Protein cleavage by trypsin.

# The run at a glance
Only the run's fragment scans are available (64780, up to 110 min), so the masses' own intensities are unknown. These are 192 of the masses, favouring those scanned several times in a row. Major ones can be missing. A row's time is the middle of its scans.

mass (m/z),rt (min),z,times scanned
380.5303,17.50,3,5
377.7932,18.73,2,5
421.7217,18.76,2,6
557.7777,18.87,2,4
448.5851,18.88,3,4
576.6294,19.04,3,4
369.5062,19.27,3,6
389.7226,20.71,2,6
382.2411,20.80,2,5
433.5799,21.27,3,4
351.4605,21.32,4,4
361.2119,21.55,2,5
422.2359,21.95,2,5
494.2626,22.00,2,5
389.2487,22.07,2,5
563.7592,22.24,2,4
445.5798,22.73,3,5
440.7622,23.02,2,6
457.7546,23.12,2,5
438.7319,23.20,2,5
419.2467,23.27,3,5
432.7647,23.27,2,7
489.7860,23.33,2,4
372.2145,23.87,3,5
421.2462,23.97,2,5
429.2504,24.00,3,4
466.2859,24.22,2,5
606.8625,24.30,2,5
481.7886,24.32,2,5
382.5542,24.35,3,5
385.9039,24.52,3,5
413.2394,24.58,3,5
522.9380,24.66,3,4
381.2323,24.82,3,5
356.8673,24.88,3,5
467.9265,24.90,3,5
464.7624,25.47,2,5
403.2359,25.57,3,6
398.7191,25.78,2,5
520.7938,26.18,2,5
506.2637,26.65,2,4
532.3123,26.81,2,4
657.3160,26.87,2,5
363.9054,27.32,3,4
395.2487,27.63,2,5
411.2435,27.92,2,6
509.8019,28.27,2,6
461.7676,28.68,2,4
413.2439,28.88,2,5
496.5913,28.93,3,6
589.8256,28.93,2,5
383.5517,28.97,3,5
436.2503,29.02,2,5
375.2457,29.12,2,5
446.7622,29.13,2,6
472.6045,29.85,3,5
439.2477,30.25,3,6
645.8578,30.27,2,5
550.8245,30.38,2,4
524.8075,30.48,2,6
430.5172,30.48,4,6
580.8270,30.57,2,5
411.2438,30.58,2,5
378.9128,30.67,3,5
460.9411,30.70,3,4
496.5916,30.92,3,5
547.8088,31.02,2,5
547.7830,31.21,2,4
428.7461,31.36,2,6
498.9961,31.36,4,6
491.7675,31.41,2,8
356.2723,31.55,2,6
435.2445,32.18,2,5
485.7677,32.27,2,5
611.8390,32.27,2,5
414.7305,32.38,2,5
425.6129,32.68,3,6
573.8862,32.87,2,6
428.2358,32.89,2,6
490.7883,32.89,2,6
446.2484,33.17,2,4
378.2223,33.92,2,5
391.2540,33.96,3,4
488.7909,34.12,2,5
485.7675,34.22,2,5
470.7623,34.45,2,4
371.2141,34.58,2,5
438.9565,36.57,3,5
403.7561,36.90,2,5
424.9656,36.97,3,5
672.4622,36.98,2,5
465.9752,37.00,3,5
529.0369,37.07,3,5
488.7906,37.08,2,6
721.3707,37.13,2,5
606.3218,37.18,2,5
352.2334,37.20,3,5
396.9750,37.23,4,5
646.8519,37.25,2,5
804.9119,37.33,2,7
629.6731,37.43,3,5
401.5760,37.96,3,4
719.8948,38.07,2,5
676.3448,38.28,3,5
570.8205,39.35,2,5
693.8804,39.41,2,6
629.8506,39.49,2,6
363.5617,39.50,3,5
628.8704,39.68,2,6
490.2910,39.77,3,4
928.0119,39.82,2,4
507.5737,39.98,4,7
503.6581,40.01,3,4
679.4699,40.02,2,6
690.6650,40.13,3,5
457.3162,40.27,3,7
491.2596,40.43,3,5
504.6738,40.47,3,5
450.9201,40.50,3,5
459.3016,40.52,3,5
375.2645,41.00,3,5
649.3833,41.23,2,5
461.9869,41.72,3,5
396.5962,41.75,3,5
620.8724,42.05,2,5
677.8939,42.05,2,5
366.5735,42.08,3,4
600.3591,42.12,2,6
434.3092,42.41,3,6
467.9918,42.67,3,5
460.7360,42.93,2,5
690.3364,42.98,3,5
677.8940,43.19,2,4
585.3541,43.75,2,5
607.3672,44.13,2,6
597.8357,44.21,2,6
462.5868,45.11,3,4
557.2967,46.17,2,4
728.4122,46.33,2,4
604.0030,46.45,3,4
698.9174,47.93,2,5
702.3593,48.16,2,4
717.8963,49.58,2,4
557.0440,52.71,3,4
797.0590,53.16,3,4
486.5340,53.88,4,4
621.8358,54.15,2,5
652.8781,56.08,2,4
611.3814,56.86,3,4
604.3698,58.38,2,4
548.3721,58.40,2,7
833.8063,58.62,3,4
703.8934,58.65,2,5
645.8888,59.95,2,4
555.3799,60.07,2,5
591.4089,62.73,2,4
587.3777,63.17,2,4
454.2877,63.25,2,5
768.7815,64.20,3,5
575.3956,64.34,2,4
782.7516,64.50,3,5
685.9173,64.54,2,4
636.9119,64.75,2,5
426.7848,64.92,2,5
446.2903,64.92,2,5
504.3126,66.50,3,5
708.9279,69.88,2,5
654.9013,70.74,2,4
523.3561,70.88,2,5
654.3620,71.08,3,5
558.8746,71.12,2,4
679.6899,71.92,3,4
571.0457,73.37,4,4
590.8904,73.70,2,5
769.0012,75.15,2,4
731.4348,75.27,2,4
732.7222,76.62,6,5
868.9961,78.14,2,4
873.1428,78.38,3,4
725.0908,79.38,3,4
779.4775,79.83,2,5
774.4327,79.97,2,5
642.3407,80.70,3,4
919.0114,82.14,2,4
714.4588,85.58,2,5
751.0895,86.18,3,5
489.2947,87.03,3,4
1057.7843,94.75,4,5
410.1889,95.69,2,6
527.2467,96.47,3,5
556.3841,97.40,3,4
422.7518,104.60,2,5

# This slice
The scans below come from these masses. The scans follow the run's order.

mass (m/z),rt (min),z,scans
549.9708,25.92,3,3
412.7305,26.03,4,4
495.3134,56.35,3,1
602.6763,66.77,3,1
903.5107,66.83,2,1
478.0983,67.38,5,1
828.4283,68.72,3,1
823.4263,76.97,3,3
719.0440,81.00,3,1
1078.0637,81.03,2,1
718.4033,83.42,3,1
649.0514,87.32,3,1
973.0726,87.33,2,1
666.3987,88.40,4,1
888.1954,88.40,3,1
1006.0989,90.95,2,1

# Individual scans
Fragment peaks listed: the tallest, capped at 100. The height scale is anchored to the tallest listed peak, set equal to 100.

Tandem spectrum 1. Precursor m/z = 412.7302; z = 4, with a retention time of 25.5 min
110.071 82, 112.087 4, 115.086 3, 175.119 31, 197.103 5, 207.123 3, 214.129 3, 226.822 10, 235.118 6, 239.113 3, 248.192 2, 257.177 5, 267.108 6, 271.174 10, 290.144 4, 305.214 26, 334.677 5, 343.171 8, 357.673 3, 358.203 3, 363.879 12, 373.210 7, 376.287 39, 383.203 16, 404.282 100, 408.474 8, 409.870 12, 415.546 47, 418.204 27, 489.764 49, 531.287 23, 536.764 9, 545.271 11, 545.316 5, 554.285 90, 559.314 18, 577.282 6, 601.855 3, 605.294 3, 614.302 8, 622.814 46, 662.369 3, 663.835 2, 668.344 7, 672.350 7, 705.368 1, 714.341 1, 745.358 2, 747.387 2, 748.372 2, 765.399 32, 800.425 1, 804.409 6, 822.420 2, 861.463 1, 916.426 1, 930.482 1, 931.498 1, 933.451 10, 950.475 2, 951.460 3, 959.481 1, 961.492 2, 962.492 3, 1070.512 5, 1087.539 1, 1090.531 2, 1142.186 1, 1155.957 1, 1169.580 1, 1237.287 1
Peptide: [TMTpro]-VHEGRPHIQDR (near certain, 99%)
Annotated peaks: 175.12 is y1, 290.14 is y2, 418.20 is y3, 531.29 is y4, 668.34 is y5, 334.68 is y5++, 765.40 is y6, 383.20 is y6++, 489.76 is y8++, 554.29 is y9++, 622.81 is y10++, 415.55 is y10+++, 404.28 is b1, 271.17 is b2++, 559.31 is b7++, 373.21 is b7+++, 747.39 is y6-H2O, 748.37 is y6-NH3, 961.49 is y8-NH3, 1090.53 is y9-NH3, 614.30 is y10-NH3++, 376.29 is a1, 408.47 is prec-NH3++++, 207.12 is internal-PH-CO, 214.13 is internal-GR, 235.12 is internal-PH, 239.11 is internal-HE-CO, 267.11 is internal-HE, 343.17 is internal-EGR, 110.07 is H immonium, 112.09 is R-NH3 immonium, 305.21 is tag ion, 962.49 is y8-NH3 13C

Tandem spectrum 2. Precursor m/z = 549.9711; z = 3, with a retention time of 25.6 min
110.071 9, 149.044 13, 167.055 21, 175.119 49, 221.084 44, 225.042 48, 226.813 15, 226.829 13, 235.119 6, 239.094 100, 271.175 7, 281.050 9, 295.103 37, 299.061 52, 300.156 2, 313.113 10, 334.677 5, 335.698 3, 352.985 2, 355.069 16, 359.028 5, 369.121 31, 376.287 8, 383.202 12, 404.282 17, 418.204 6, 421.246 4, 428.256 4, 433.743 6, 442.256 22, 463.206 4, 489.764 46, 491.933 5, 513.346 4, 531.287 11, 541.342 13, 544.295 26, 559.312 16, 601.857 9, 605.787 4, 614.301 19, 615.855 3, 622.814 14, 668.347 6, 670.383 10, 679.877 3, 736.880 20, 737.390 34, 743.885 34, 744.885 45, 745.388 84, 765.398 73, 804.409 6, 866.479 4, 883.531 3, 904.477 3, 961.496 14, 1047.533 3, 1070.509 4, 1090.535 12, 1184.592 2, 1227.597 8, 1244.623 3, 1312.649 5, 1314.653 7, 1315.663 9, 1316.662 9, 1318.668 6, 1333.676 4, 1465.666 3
The same neutral mass as scan 1, in a different charge state and at about the same time. Shared peaks include that scan's y3, y4, y5, y5++, y6, y6++, y8++ and y10++.
Peptide: [TMTpro]-VHEGRPHIQDR (near certain, 99%)
Annotated peaks: 175.12 is y1, 418.20 is y3, 531.29 is y4, 668.35 is y5, 334.68 is y5++, 765.40 is y6, 383.20 is y6++, 489.76 is y8++, 1244.62 is y10, 622.81 is y10++, 404.28 is b1, 541.34 is b2, 271.18 is b2++, 670.38 is b3, 335.70 is b3++, 442.26 is b5++, 559.31 is b7++, 615.86 is b8++, 679.88 is b9++, 737.39 is b10++, 904.48 is y7-NH3, 961.50 is y8-NH3, 1090.54 is y9-NH3, 1227.60 is y10-NH3, 614.30 is y10-NH3++, 866.48 is b5-NH3, 433.74 is b5-NH3++, 376.29 is a1, 513.35 is a2, 544.30 is prec-NH3+++, 110.07 is H immonium

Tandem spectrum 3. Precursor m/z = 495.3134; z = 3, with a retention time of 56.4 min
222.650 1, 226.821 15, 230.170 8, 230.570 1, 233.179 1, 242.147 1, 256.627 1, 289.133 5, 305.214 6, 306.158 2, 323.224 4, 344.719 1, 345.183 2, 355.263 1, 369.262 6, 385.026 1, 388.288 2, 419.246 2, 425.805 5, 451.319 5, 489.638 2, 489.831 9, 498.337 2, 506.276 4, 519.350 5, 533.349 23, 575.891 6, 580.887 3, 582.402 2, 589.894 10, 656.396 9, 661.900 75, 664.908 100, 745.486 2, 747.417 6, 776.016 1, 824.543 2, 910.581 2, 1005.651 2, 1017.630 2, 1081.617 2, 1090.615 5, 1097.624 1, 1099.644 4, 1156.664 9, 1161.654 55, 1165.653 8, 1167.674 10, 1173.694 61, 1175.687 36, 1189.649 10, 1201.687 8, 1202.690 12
Peptide: [TMTpro]-K[TMTpro]LQSIMR (very likely, 90%)
Annotated peaks: 306.16 is y2, 419.25 is y3, 506.28 is y4, 747.42 is y6, 369.26 is b1++, 425.81 is b2++, 489.83 is b3++, 533.35 is b4++, 589.89 is b5++, 289.13 is y2-NH3, 580.89 is b5-H2O++, 489.64 is prec-NH3+++, 305.21 is tag ion

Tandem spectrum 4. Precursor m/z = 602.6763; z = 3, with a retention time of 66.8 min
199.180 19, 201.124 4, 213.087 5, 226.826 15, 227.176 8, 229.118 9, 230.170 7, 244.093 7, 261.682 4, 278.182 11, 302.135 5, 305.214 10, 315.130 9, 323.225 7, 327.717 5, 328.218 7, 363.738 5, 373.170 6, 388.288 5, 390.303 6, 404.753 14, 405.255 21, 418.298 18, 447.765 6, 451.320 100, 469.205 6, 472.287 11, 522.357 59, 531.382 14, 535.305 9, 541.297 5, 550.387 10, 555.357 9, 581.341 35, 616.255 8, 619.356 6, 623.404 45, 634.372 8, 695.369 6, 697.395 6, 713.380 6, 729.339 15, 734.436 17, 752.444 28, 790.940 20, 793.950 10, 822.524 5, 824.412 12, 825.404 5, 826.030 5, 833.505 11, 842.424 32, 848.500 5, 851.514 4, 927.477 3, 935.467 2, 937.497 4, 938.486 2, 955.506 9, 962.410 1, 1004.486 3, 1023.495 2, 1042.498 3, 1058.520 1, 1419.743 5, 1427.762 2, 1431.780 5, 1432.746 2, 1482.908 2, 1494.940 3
Peptide: LIDQATAEIVETAK[TMTpro] (near certain, 99%)
Annotated peaks: 451.32 is y1, 522.36 is y2, 261.68 is y2++, 623.40 is y3, 752.44 is y4, 851.51 is y5, 227.18 is b2, 541.30 is b5, 713.38 is b7, 842.42 is b8, 955.51 is b9, 734.44 is y4-H2O, 833.51 is y5-H2O, 695.37 is b7-H2O, 824.41 is b8-H2O, 825.40 is b8-NH3, 937.50 is b9-H2O, 938.49 is b9-NH3, 199.18 is a2, 201.12 is internal-ID-CO, 229.12 is internal-ID, 244.09 is internal-DQ, 302.14 is internal-TAE, 315.13 is internal-DQA, 373.17 is internal-ATAE, 305.21 is tag ion

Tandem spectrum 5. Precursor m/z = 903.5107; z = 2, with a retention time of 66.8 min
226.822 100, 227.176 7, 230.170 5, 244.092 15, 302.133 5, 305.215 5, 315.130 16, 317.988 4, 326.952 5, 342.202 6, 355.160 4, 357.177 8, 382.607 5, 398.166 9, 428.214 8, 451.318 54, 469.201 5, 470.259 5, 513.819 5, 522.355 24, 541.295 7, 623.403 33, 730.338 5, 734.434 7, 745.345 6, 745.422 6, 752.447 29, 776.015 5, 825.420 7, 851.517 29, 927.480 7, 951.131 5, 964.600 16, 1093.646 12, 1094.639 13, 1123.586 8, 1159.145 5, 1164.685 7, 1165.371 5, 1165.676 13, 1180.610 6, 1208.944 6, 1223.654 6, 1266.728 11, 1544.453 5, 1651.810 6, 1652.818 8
The same neutral mass as scan 4, at another charge and at about the same time. Shared peaks include scan 4's b2, b5, y1, y2, y3, y4 and y5.
Peptide: LIDQATAEIVETAK[TMTpro] (near certain, 99%)
Annotated peaks: 451.32 is y1, 522.36 is y2, 623.40 is y3, 752.45 is y4, 851.52 is y5, 964.60 is y6, 1093.65 is y7, 1164.69 is y8, 227.18 is b2, 342.20 is b3, 470.26 is b4, 541.30 is b5, 734.43 is y4-H2O, 244.09 is internal-DQ, 302.13 is internal-TAE, 315.13 is internal-DQA, 357.18 is internal-IDQ, 428.21 is internal-IDQA, 305.22 is tag ion

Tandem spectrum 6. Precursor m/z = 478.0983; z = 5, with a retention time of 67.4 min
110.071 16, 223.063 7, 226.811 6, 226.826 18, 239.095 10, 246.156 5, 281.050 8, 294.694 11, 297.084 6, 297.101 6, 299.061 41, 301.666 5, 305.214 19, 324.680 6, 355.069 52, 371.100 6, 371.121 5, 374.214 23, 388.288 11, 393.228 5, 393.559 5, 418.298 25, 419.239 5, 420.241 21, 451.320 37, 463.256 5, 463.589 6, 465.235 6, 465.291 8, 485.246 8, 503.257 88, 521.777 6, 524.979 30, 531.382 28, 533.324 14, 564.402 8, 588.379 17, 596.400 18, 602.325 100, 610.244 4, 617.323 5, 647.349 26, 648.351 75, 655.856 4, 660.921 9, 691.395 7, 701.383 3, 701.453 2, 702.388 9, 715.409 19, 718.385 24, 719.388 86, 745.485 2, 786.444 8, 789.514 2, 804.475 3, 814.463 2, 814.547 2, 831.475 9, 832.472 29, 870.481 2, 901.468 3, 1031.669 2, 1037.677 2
Peptide: [TMTpro]-LLLK[TMTpro]DEHDLIHK[TMTpro] (near certain, 99%)
Annotated peaks: 451.32 is y1, 588.38 is y2, 294.69 is y2++, 814.55 is y4, 465.29 is y5++, 655.86 is y8++, 418.30 is b1, 531.38 is b2, 596.40 is b5++, 660.92 is b6++, 524.98 is b8+++, 110.07 is H immonium, 305.21 is tag ion
Looks chimeric with: [TMTpro]-DIDALVEQAR (3+, m/z 478.60): 246.16 is y2, 374.21 is y3, 503.26 is y4, 533.32 is b2, 602.33 is y5, 648.35 is b3, 715.41 is y6, 719.39 is b4, 786.44 is y7, 832.47 is b5, 901.47 is y8

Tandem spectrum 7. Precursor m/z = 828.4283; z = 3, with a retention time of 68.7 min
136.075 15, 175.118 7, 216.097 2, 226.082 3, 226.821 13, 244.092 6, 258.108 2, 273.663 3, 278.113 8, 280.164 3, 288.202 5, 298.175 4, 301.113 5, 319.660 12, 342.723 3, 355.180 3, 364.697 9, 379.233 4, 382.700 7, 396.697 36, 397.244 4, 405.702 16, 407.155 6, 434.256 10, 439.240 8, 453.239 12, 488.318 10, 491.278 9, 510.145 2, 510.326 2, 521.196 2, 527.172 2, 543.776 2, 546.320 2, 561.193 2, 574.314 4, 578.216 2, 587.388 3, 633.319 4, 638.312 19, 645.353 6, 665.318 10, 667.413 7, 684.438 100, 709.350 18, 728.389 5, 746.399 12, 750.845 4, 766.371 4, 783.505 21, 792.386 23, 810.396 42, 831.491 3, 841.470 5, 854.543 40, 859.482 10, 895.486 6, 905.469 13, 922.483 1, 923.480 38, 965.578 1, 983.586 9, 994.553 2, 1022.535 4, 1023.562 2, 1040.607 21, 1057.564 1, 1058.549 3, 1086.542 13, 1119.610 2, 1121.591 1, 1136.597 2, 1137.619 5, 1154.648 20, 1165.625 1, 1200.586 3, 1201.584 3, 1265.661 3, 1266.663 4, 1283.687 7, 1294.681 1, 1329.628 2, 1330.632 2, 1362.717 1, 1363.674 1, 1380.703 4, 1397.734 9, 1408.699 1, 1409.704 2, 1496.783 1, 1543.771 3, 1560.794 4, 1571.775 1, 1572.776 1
Peptide: [TMTpro]-EGM[Oxidation]ATIYNENGEAVPVTVLR (near certain, 99%)
Annotated peaks: 175.12 is y1, 288.20 is y2, 488.32 is y4, 587.39 is y5, 684.44 is y6, 342.72 is y6++, 783.51 is y7, 854.54 is y8, 983.59 is y9, 1040.61 is y10, 1154.65 is y11, 1283.69 is y12, 1397.73 is y13, 1560.79 is y14, 434.26 is b1, 491.28 is b2, 638.31 is b3, 709.35 is b4, 810.40 is b5, 923.48 is b6, 1086.54 is b7, 1200.59 is b8, 1329.63 is b9, 667.41 is y6-NH3, 965.58 is y9-H2O, 1137.62 is y11-NH3, 1266.66 is y12-NH3, 1380.70 is y13-NH3, 1543.77 is y14-NH3, 574.31 is b3-CH4SO, 645.35 is b4-CH4SO, 746.40 is b5-CH4SO, 792.39 is b5-H2O, 859.48 is b6-CH4SO, 905.47 is b6-H2O, 895.49 is a6, 1058.55 is a7, 216.10 is internal-NE-CO, 226.08 is internal-NE-H2O, 244.09 is internal-NE, 258.11 is internal-GEA, 278.11 is internal-YN, 280.16 is internal-PVT-H2O, 298.18 is internal-PVT, 301.11 is internal-ENG, 397.24 is internal-VPVT, 407.16 is internal-YNE, 510.33 is internal-PVTVL, 521.20 is internal-YNEN, 136.08 is Y immonium, 1201.58 is b8 13C, 1330.63 is b9 13C

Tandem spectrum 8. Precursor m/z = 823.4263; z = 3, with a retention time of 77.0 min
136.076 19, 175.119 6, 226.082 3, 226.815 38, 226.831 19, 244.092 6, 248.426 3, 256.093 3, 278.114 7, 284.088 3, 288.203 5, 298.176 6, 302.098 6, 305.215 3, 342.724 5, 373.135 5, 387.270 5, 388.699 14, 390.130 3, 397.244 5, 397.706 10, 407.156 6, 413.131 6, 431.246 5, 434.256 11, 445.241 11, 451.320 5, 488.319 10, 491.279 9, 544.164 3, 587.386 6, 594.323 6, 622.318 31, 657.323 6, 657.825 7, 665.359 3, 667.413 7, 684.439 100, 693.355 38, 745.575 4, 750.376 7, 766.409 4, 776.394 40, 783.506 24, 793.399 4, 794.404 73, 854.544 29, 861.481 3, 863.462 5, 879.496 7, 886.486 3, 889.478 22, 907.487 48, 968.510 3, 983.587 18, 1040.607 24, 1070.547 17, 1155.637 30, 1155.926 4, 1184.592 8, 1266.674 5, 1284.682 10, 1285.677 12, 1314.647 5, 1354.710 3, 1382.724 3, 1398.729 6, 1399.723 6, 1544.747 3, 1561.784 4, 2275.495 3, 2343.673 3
Relative to scan 7, the neutral mass is about 15.01 Da lighter. Recurring here: that scan's y4, y5, y6, y6++, y7, y8, y9 and y10.
Peptide: [TMTpro]-EGMATIYNEN[Deamidated]GEAVPVTVLR (near certain, 99%)
Annotated peaks: 175.12 is y1, 288.20 is y2, 387.27 is y3, 488.32 is y4, 587.39 is y5, 684.44 is y6, 342.72 is y6++, 783.51 is y7, 854.54 is y8, 983.59 is y9, 1040.61 is y10, 1155.64 is y11, 1284.68 is y12, 1398.73 is y13, 1561.78 is y14, 434.26 is b1, 491.28 is b2, 622.32 is b3, 693.36 is b4, 794.40 is b5, 907.49 is b6, 1070.55 is b7, 1184.59 is b8, 667.41 is y6-NH3, 1266.67 is y12-H2O, 1544.75 is y14-NH3, 776.39 is b5-H2O, 889.48 is b6-H2O, 594.32 is a3, 665.36 is a4, 766.41 is a5, 879.50 is a6, 226.08 is internal-NE-H2O, 244.09 is internal-NE, 278.11 is internal-YN, 284.09 is internal-EN[Deamidated]G-H2O, 298.18 is internal-PVT, 302.10 is internal-EN[Deamidated]G, 373.14 is internal-N[Deamidated]GEA, 397.24 is internal-VPVT, 407.16 is internal-YNE, 136.08 is Y immonium, 305.22 is tag ion, 1285.68 is y12 13C, 1399.72 is y13 13C

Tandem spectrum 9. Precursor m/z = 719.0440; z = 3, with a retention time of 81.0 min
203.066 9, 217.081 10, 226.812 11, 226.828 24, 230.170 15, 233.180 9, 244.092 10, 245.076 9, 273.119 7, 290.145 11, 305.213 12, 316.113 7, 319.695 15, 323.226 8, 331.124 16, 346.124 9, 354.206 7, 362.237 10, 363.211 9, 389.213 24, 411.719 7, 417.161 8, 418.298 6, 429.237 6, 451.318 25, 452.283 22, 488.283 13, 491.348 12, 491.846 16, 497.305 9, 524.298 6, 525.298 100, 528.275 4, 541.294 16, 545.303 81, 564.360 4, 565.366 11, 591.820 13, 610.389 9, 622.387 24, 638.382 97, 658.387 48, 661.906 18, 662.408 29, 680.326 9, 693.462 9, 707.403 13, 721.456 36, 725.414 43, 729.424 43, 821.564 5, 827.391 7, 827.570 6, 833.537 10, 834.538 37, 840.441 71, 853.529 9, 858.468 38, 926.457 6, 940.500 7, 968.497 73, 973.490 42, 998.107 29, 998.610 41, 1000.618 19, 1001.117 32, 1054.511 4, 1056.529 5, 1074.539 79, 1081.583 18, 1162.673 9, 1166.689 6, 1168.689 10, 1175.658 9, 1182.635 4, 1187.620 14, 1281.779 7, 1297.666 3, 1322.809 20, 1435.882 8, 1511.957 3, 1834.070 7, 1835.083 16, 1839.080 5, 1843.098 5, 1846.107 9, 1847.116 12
Peptide: [TMTpro]-GYISDQLTDEAIGVVDR (near certain, 99%)
Annotated peaks: 290.15 is y2, 389.21 is y3, 488.28 is y4, 545.30 is y5, 658.39 is y6, 729.42 is y7, 858.47 is y8, 973.49 is y9, 1074.54 is y10, 1187.62 is y11, 362.24 is b1, 525.30 is b2, 638.38 is b3, 725.41 is b4, 840.44 is b5, 968.50 is b6, 1081.58 is b7, 1182.64 is b8, 1297.67 is b9, 273.12 is y2-NH3, 528.28 is y5-NH3, 1056.53 is y10-H2O, 707.40 is b4-H2O, 497.31 is a2, 610.39 is a3, 940.50 is a6, 203.07 is internal-SD, 217.08 is internal-TD, 244.09 is internal-DQ, 245.08 is internal-DE, 316.11 is internal-DEA, 331.12 is internal-SDQ, 346.12 is internal-TDE, 417.16 is internal-TDEA, 305.21 is tag ion
Looks chimeric with: [TMTpro]-FLGVLPEDVK[TMTpro]K[TMTpro] (3+, m/z 719.79): 451.32 is y1, 565.37 is b2, 622.39 is b3, 721.46 is b4, 834.54 is b5, 1175.66 is b8

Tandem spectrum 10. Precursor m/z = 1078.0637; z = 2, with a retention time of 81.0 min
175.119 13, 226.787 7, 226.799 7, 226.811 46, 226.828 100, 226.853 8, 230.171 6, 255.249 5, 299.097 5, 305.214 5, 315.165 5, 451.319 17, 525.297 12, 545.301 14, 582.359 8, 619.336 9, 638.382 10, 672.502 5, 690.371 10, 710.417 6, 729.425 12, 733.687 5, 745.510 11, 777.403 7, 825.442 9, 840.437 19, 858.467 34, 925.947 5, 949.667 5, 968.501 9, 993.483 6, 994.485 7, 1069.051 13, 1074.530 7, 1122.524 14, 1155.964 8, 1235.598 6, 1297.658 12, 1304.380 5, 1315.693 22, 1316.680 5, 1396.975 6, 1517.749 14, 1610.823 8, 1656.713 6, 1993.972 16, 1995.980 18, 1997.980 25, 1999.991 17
The same neutral mass as scan 9, in a different charge state and at about the same time. Recurring here: that scan's b3, b5, b6, b9, y5, y7, y8 and y10.
Peptide: [TMTpro]-GYISDQLTDEAIGVVDR (near certain, 99%)
Annotated peaks: 175.12 is y1, 545.30 is y5, 729.43 is y7, 858.47 is y8, 1074.53 is y10, 1315.69 is y12, 1517.75 is y14, 525.30 is b2, 638.38 is b3, 840.44 is b5, 968.50 is b6, 1297.66 is b9, 1610.82 is b12, 1069.05 is prec-H2O++, 305.21 is tag ion
Looks chimeric with: [TMTpro]-NAEASTDELNDSLNLASNQLDQMK[TMTpro] (3+, m/z 1077.21): 451.32 is y1, 582.36 is y2, 619.34 is b3, 690.37 is b4, 710.42 is y3, 777.40 is b5, 825.44 is y4, 993.48 is b7, 1122.52 is b8, 1235.60 is b9

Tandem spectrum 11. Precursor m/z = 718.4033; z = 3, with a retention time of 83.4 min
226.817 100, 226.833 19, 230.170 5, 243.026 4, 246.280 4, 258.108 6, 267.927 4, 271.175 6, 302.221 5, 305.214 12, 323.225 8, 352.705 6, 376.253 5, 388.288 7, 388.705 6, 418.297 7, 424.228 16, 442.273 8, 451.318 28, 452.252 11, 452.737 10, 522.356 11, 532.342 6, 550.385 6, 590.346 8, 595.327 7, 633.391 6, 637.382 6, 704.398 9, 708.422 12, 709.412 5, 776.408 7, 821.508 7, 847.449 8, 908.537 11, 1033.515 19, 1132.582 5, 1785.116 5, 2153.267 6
Peptide: no reliable match

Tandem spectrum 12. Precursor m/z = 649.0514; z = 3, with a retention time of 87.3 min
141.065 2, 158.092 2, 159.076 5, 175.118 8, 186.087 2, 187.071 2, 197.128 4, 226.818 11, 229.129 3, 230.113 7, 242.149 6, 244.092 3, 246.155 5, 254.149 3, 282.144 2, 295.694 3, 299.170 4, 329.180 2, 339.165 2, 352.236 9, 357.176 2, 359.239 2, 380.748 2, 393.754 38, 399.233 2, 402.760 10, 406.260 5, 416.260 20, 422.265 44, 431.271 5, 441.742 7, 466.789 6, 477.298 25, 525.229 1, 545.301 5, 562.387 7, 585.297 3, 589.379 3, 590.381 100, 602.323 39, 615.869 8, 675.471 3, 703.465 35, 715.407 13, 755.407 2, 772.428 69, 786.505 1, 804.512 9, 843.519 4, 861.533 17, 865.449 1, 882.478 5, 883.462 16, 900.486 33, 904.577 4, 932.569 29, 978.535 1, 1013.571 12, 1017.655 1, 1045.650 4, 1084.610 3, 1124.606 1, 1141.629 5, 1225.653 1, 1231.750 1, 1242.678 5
Peptide: [TMTpro]-TALITGALQGIGEGIAR (near certain, 99%)
Annotated peaks: 175.12 is y1, 246.16 is y2, 359.24 is y3, 416.26 is y4, 545.30 is y5, 602.32 is y6, 715.41 is y7, 772.43 is y8, 900.49 is y9, 1013.57 is y10, 1084.61 is y11, 1141.63 is y12, 1242.68 is y13, 406.26 is b1, 477.30 is b2, 590.38 is b3, 703.47 is b4, 804.51 is b5, 861.53 is b6, 932.57 is b7, 1045.65 is b8, 158.09 is y1-NH3, 229.13 is y2-NH3, 399.23 is y4-NH3, 585.30 is y6-NH3, 755.41 is y8-NH3, 882.48 is y9-H2O, 883.46 is y9-NH3, 441.74 is y9-H2O++, 1124.61 is y12-NH3, 1225.65 is y13-NH3, 786.51 is b5-H2O, 843.52 is b6-H2O, 562.39 is a3, 675.47 is a4, 904.58 is a7, 1017.66 is a8, 141.07 is internal-TG-H2O, 159.08 is internal-TG, 186.09 is internal-QG, 187.07 is internal-GE, 230.11 is internal-TGA, 242.15 is internal-LQ, 244.09 is internal-GEG, 299.17 is internal-LQG, 357.18 is internal-GIGE

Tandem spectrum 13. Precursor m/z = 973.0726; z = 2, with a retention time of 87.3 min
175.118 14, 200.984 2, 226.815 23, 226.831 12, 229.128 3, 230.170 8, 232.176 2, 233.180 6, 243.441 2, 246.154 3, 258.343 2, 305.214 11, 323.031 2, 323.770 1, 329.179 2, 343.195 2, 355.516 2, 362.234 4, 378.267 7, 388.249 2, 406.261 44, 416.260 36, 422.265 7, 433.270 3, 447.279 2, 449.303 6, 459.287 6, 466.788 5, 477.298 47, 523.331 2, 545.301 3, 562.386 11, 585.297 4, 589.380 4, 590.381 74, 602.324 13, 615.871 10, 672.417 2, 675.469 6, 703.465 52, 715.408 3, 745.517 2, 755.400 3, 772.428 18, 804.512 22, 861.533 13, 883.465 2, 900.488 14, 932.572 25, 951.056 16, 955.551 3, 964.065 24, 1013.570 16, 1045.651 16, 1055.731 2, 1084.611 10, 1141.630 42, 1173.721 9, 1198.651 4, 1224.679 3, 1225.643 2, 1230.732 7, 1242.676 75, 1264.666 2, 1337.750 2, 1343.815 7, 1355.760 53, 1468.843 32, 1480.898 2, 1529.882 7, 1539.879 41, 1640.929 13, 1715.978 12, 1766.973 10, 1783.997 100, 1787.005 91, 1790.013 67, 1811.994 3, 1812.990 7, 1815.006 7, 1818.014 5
The same neutral mass as scan 12, in a different charge state and at about the same time. Recurring here: that scan's y6, y7, y8, y9, y10, y11, y12 and y13.
Peptide: [TMTpro]-TALITGALQGIGEGIAR (near certain, 99%)
Annotated peaks: 175.12 is y1, 246.15 is y2, 416.26 is y4, 545.30 is y5, 602.32 is y6, 715.41 is y7, 772.43 is y8, 900.49 is y9, 1013.57 is y10, 1084.61 is y11, 1141.63 is y12, 1242.68 is y13, 1355.76 is y14, 1468.84 is y15, 1539.88 is y16, 406.26 is b1, 477.30 is b2, 590.38 is b3, 703.47 is b4, 804.51 is b5, 861.53 is b6, 932.57 is b7, 1045.65 is b8, 1173.72 is b9, 1230.73 is b10, 1343.82 is b11, 1529.88 is b13, 229.13 is y2-NH3, 585.30 is y6-NH3, 755.40 is y8-NH3, 883.47 is y9-NH3, 1225.64 is y13-NH3, 1337.75 is y14-H2O, 459.29 is b2-H2O, 378.27 is a1, 449.30 is a2, 562.39 is a3, 675.47 is a4, 964.07 is prec-H2O++, 343.20 is internal-ITGA, 305.21 is tag ion

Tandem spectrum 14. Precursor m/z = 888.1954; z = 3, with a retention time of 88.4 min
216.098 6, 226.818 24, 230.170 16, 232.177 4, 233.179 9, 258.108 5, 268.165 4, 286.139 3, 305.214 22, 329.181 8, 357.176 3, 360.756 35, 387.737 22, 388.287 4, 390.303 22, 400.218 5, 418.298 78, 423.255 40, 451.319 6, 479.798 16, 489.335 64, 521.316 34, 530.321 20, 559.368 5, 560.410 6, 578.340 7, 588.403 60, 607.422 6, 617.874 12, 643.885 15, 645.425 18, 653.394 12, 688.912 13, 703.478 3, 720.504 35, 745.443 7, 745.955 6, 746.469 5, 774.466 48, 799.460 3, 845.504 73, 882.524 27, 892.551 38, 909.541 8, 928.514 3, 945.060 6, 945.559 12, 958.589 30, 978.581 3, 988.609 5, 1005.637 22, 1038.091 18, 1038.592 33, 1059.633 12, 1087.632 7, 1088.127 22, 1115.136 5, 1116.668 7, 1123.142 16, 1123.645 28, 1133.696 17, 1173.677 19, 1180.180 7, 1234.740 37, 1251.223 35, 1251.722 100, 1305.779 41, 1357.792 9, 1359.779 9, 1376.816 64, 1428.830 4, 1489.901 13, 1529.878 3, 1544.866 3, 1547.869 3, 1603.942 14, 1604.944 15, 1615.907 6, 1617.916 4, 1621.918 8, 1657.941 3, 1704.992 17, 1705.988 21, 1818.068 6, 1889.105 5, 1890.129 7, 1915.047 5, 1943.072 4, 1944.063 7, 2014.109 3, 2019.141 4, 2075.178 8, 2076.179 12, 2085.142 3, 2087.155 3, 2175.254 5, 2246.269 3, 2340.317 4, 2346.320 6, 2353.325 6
Peptide: [TMTpro]-LAVGEALTNIAATQIGDIK[TMTpro]R (near certain, 99%)
Annotated peaks: 607.42 is y2, 720.50 is y3, 360.76 is y3++, 892.55 is y5, 1005.64 is y6, 1133.70 is y7, 1234.74 is y8, 617.87 is y8++, 1305.78 is y9, 653.39 is y9++, 1376.82 is y10, 688.91 is y10++, 1489.90 is y11, 1603.94 is y12, 1704.99 is y13, 1818.07 is y14, 909.54 is y14++, 1889.11 is y15, 945.06 is y15++, 2075.18 is y17, 1038.09 is y17++, 1087.63 is y18++, 1123.14 is y19++, 418.30 is b1, 489.34 is b2, 588.40 is b3, 645.43 is b4, 774.47 is b5, 845.50 is b6, 958.59 is b7, 1059.63 is b8, 1173.68 is b9, 1357.79 is b11, 1428.83 is b12, 1529.88 is b13, 1657.94 is b14, 1943.07 is b17, 703.48 is y3-NH3, 988.61 is y6-NH3, 1116.67 is y7-NH3, 1359.78 is y10-NH3, 390.30 is a1, 560.41 is a3, 746.47 is a5, 882.52 is prec-NH3+++, 216.10 is internal-TN, 258.11 is internal-GEA, 286.14 is internal-VGE, 329.18 is internal-LTN, 357.18 is internal-AVGE, 400.22 is internal-ALTN, 305.21 is tag ion, 945.56 is y15++ 13C, 1038.59 is y17++ 13C, 1123.65 is y19++ 13C, 1604.94 is y12 13C, 1705.99 is y13 13C, 1944.06 is b17 13C, 2076.18 is y17 13C

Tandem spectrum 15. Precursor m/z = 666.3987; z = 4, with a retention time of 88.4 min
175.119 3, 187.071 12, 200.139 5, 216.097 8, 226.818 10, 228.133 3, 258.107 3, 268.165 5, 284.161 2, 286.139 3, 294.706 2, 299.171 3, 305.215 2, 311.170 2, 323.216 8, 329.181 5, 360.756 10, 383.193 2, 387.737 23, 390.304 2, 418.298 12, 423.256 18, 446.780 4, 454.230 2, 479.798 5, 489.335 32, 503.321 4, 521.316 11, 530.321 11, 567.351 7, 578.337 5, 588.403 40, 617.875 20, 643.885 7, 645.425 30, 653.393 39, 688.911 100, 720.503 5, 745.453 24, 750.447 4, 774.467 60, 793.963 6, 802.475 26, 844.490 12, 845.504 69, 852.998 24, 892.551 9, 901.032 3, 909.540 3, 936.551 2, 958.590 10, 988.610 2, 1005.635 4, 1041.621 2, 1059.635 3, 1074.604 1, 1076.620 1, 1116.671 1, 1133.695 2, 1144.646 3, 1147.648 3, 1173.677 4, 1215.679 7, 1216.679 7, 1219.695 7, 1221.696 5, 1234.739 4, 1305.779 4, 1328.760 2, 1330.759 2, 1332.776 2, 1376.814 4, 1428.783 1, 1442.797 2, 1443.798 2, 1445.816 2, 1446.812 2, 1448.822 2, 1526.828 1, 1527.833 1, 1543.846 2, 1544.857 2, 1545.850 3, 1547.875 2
The same neutral mass as scan 14, in a different charge state and at about the same time. Recurring here: that scan's y7, y8, y8++, y9, y9++, y10, y10++ and y14++.
Peptide: [TMTpro]-LAVGEALTNIAATQIGDIK[TMTpro]R (near certain, 99%)
Annotated peaks: 175.12 is y1, 720.50 is y3, 360.76 is y3++, 892.55 is y5, 446.78 is y5++, 1005.64 is y6, 503.32 is y6++, 1133.70 is y7, 567.35 is y7++, 1234.74 is y8, 617.88 is y8++, 1305.78 is y9, 653.39 is y9++, 1376.81 is y10, 688.91 is y10++, 745.45 is y11++, 802.48 is y12++, 853.00 is y13++, 909.54 is y14++, 418.30 is b1, 489.34 is b2, 588.40 is b3, 645.43 is b4, 774.47 is b5, 845.50 is b6, 958.59 is b7, 1059.64 is b8, 1173.68 is b9, 988.61 is y6-NH3, 1116.67 is y7-NH3, 793.96 is y12-NH3++, 844.49 is y13-NH3++, 901.03 is y14-NH3++, 936.55 is y15-NH3++, 1041.62 is b8-H2O, 390.30 is a1, 187.07 is internal-GE, 200.14 is internal-NI-CO, 216.10 is internal-TN, 228.13 is internal-NI, 258.11 is internal-GEA, 286.14 is internal-VGE, 299.17 is internal-NIA, 311.17 is internal-LTN-H2O, 329.18 is internal-LTN, 305.22 is tag ion

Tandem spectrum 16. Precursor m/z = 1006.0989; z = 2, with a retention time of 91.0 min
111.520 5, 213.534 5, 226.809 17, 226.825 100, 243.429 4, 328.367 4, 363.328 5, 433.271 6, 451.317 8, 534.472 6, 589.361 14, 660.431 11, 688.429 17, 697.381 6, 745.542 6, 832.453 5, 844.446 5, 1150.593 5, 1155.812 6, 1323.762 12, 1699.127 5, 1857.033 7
Peptide: [TMTpro]-QVGVPALVVFMN[Deamidated]K[TMTpro] (very likely, 85%); or another sequence or form (long shot, 15%)
Annotated peaks: 451.32 is y1, 697.38 is y3, 844.45 is y4, 1323.76 is y9, 433.27 is b1, 589.36 is b3, 688.43 is b4, 660.43 is a4

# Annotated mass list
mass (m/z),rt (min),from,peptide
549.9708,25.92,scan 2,[TMTpro]-VHEGRPHIQDR
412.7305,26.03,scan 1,[TMTpro]-VHEGRPHIQDR
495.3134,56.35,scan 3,[TMTpro]-K[TMTpro]LQSIMR
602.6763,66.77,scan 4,LIDQATAEIVETAK[TMTpro]
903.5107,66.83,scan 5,LIDQATAEIVETAK[TMTpro]
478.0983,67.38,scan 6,[TMTpro]-LLLK[TMTpro]DEHDLIHK[TMTpro]
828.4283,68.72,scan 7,[TMTpro]-EGM[Oxidation]ATIYNENGEAVPVTVLR
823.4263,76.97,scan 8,[TMTpro]-EGMATIYNEN[Deamidated]GEAVPVTVLR
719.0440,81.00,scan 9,[TMTpro]-GYISDQLTDEAIGVVDR
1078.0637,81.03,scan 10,[TMTpro]-GYISDQLTDEAIGVVDR
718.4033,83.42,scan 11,unassigned
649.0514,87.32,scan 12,[TMTpro]-TALITGALQGIGEGIAR
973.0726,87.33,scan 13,[TMTpro]-TALITGALQGIGEGIAR
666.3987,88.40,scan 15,[TMTpro]-LAVGEALTNIAATQIGDIK[TMTpro]R
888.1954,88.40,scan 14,[TMTpro]-LAVGEALTNIAATQIGDIK[TMTpro]R
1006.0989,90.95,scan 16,[TMTpro]-QVGVPALVVFMN[Deamidated]K[TMTpro]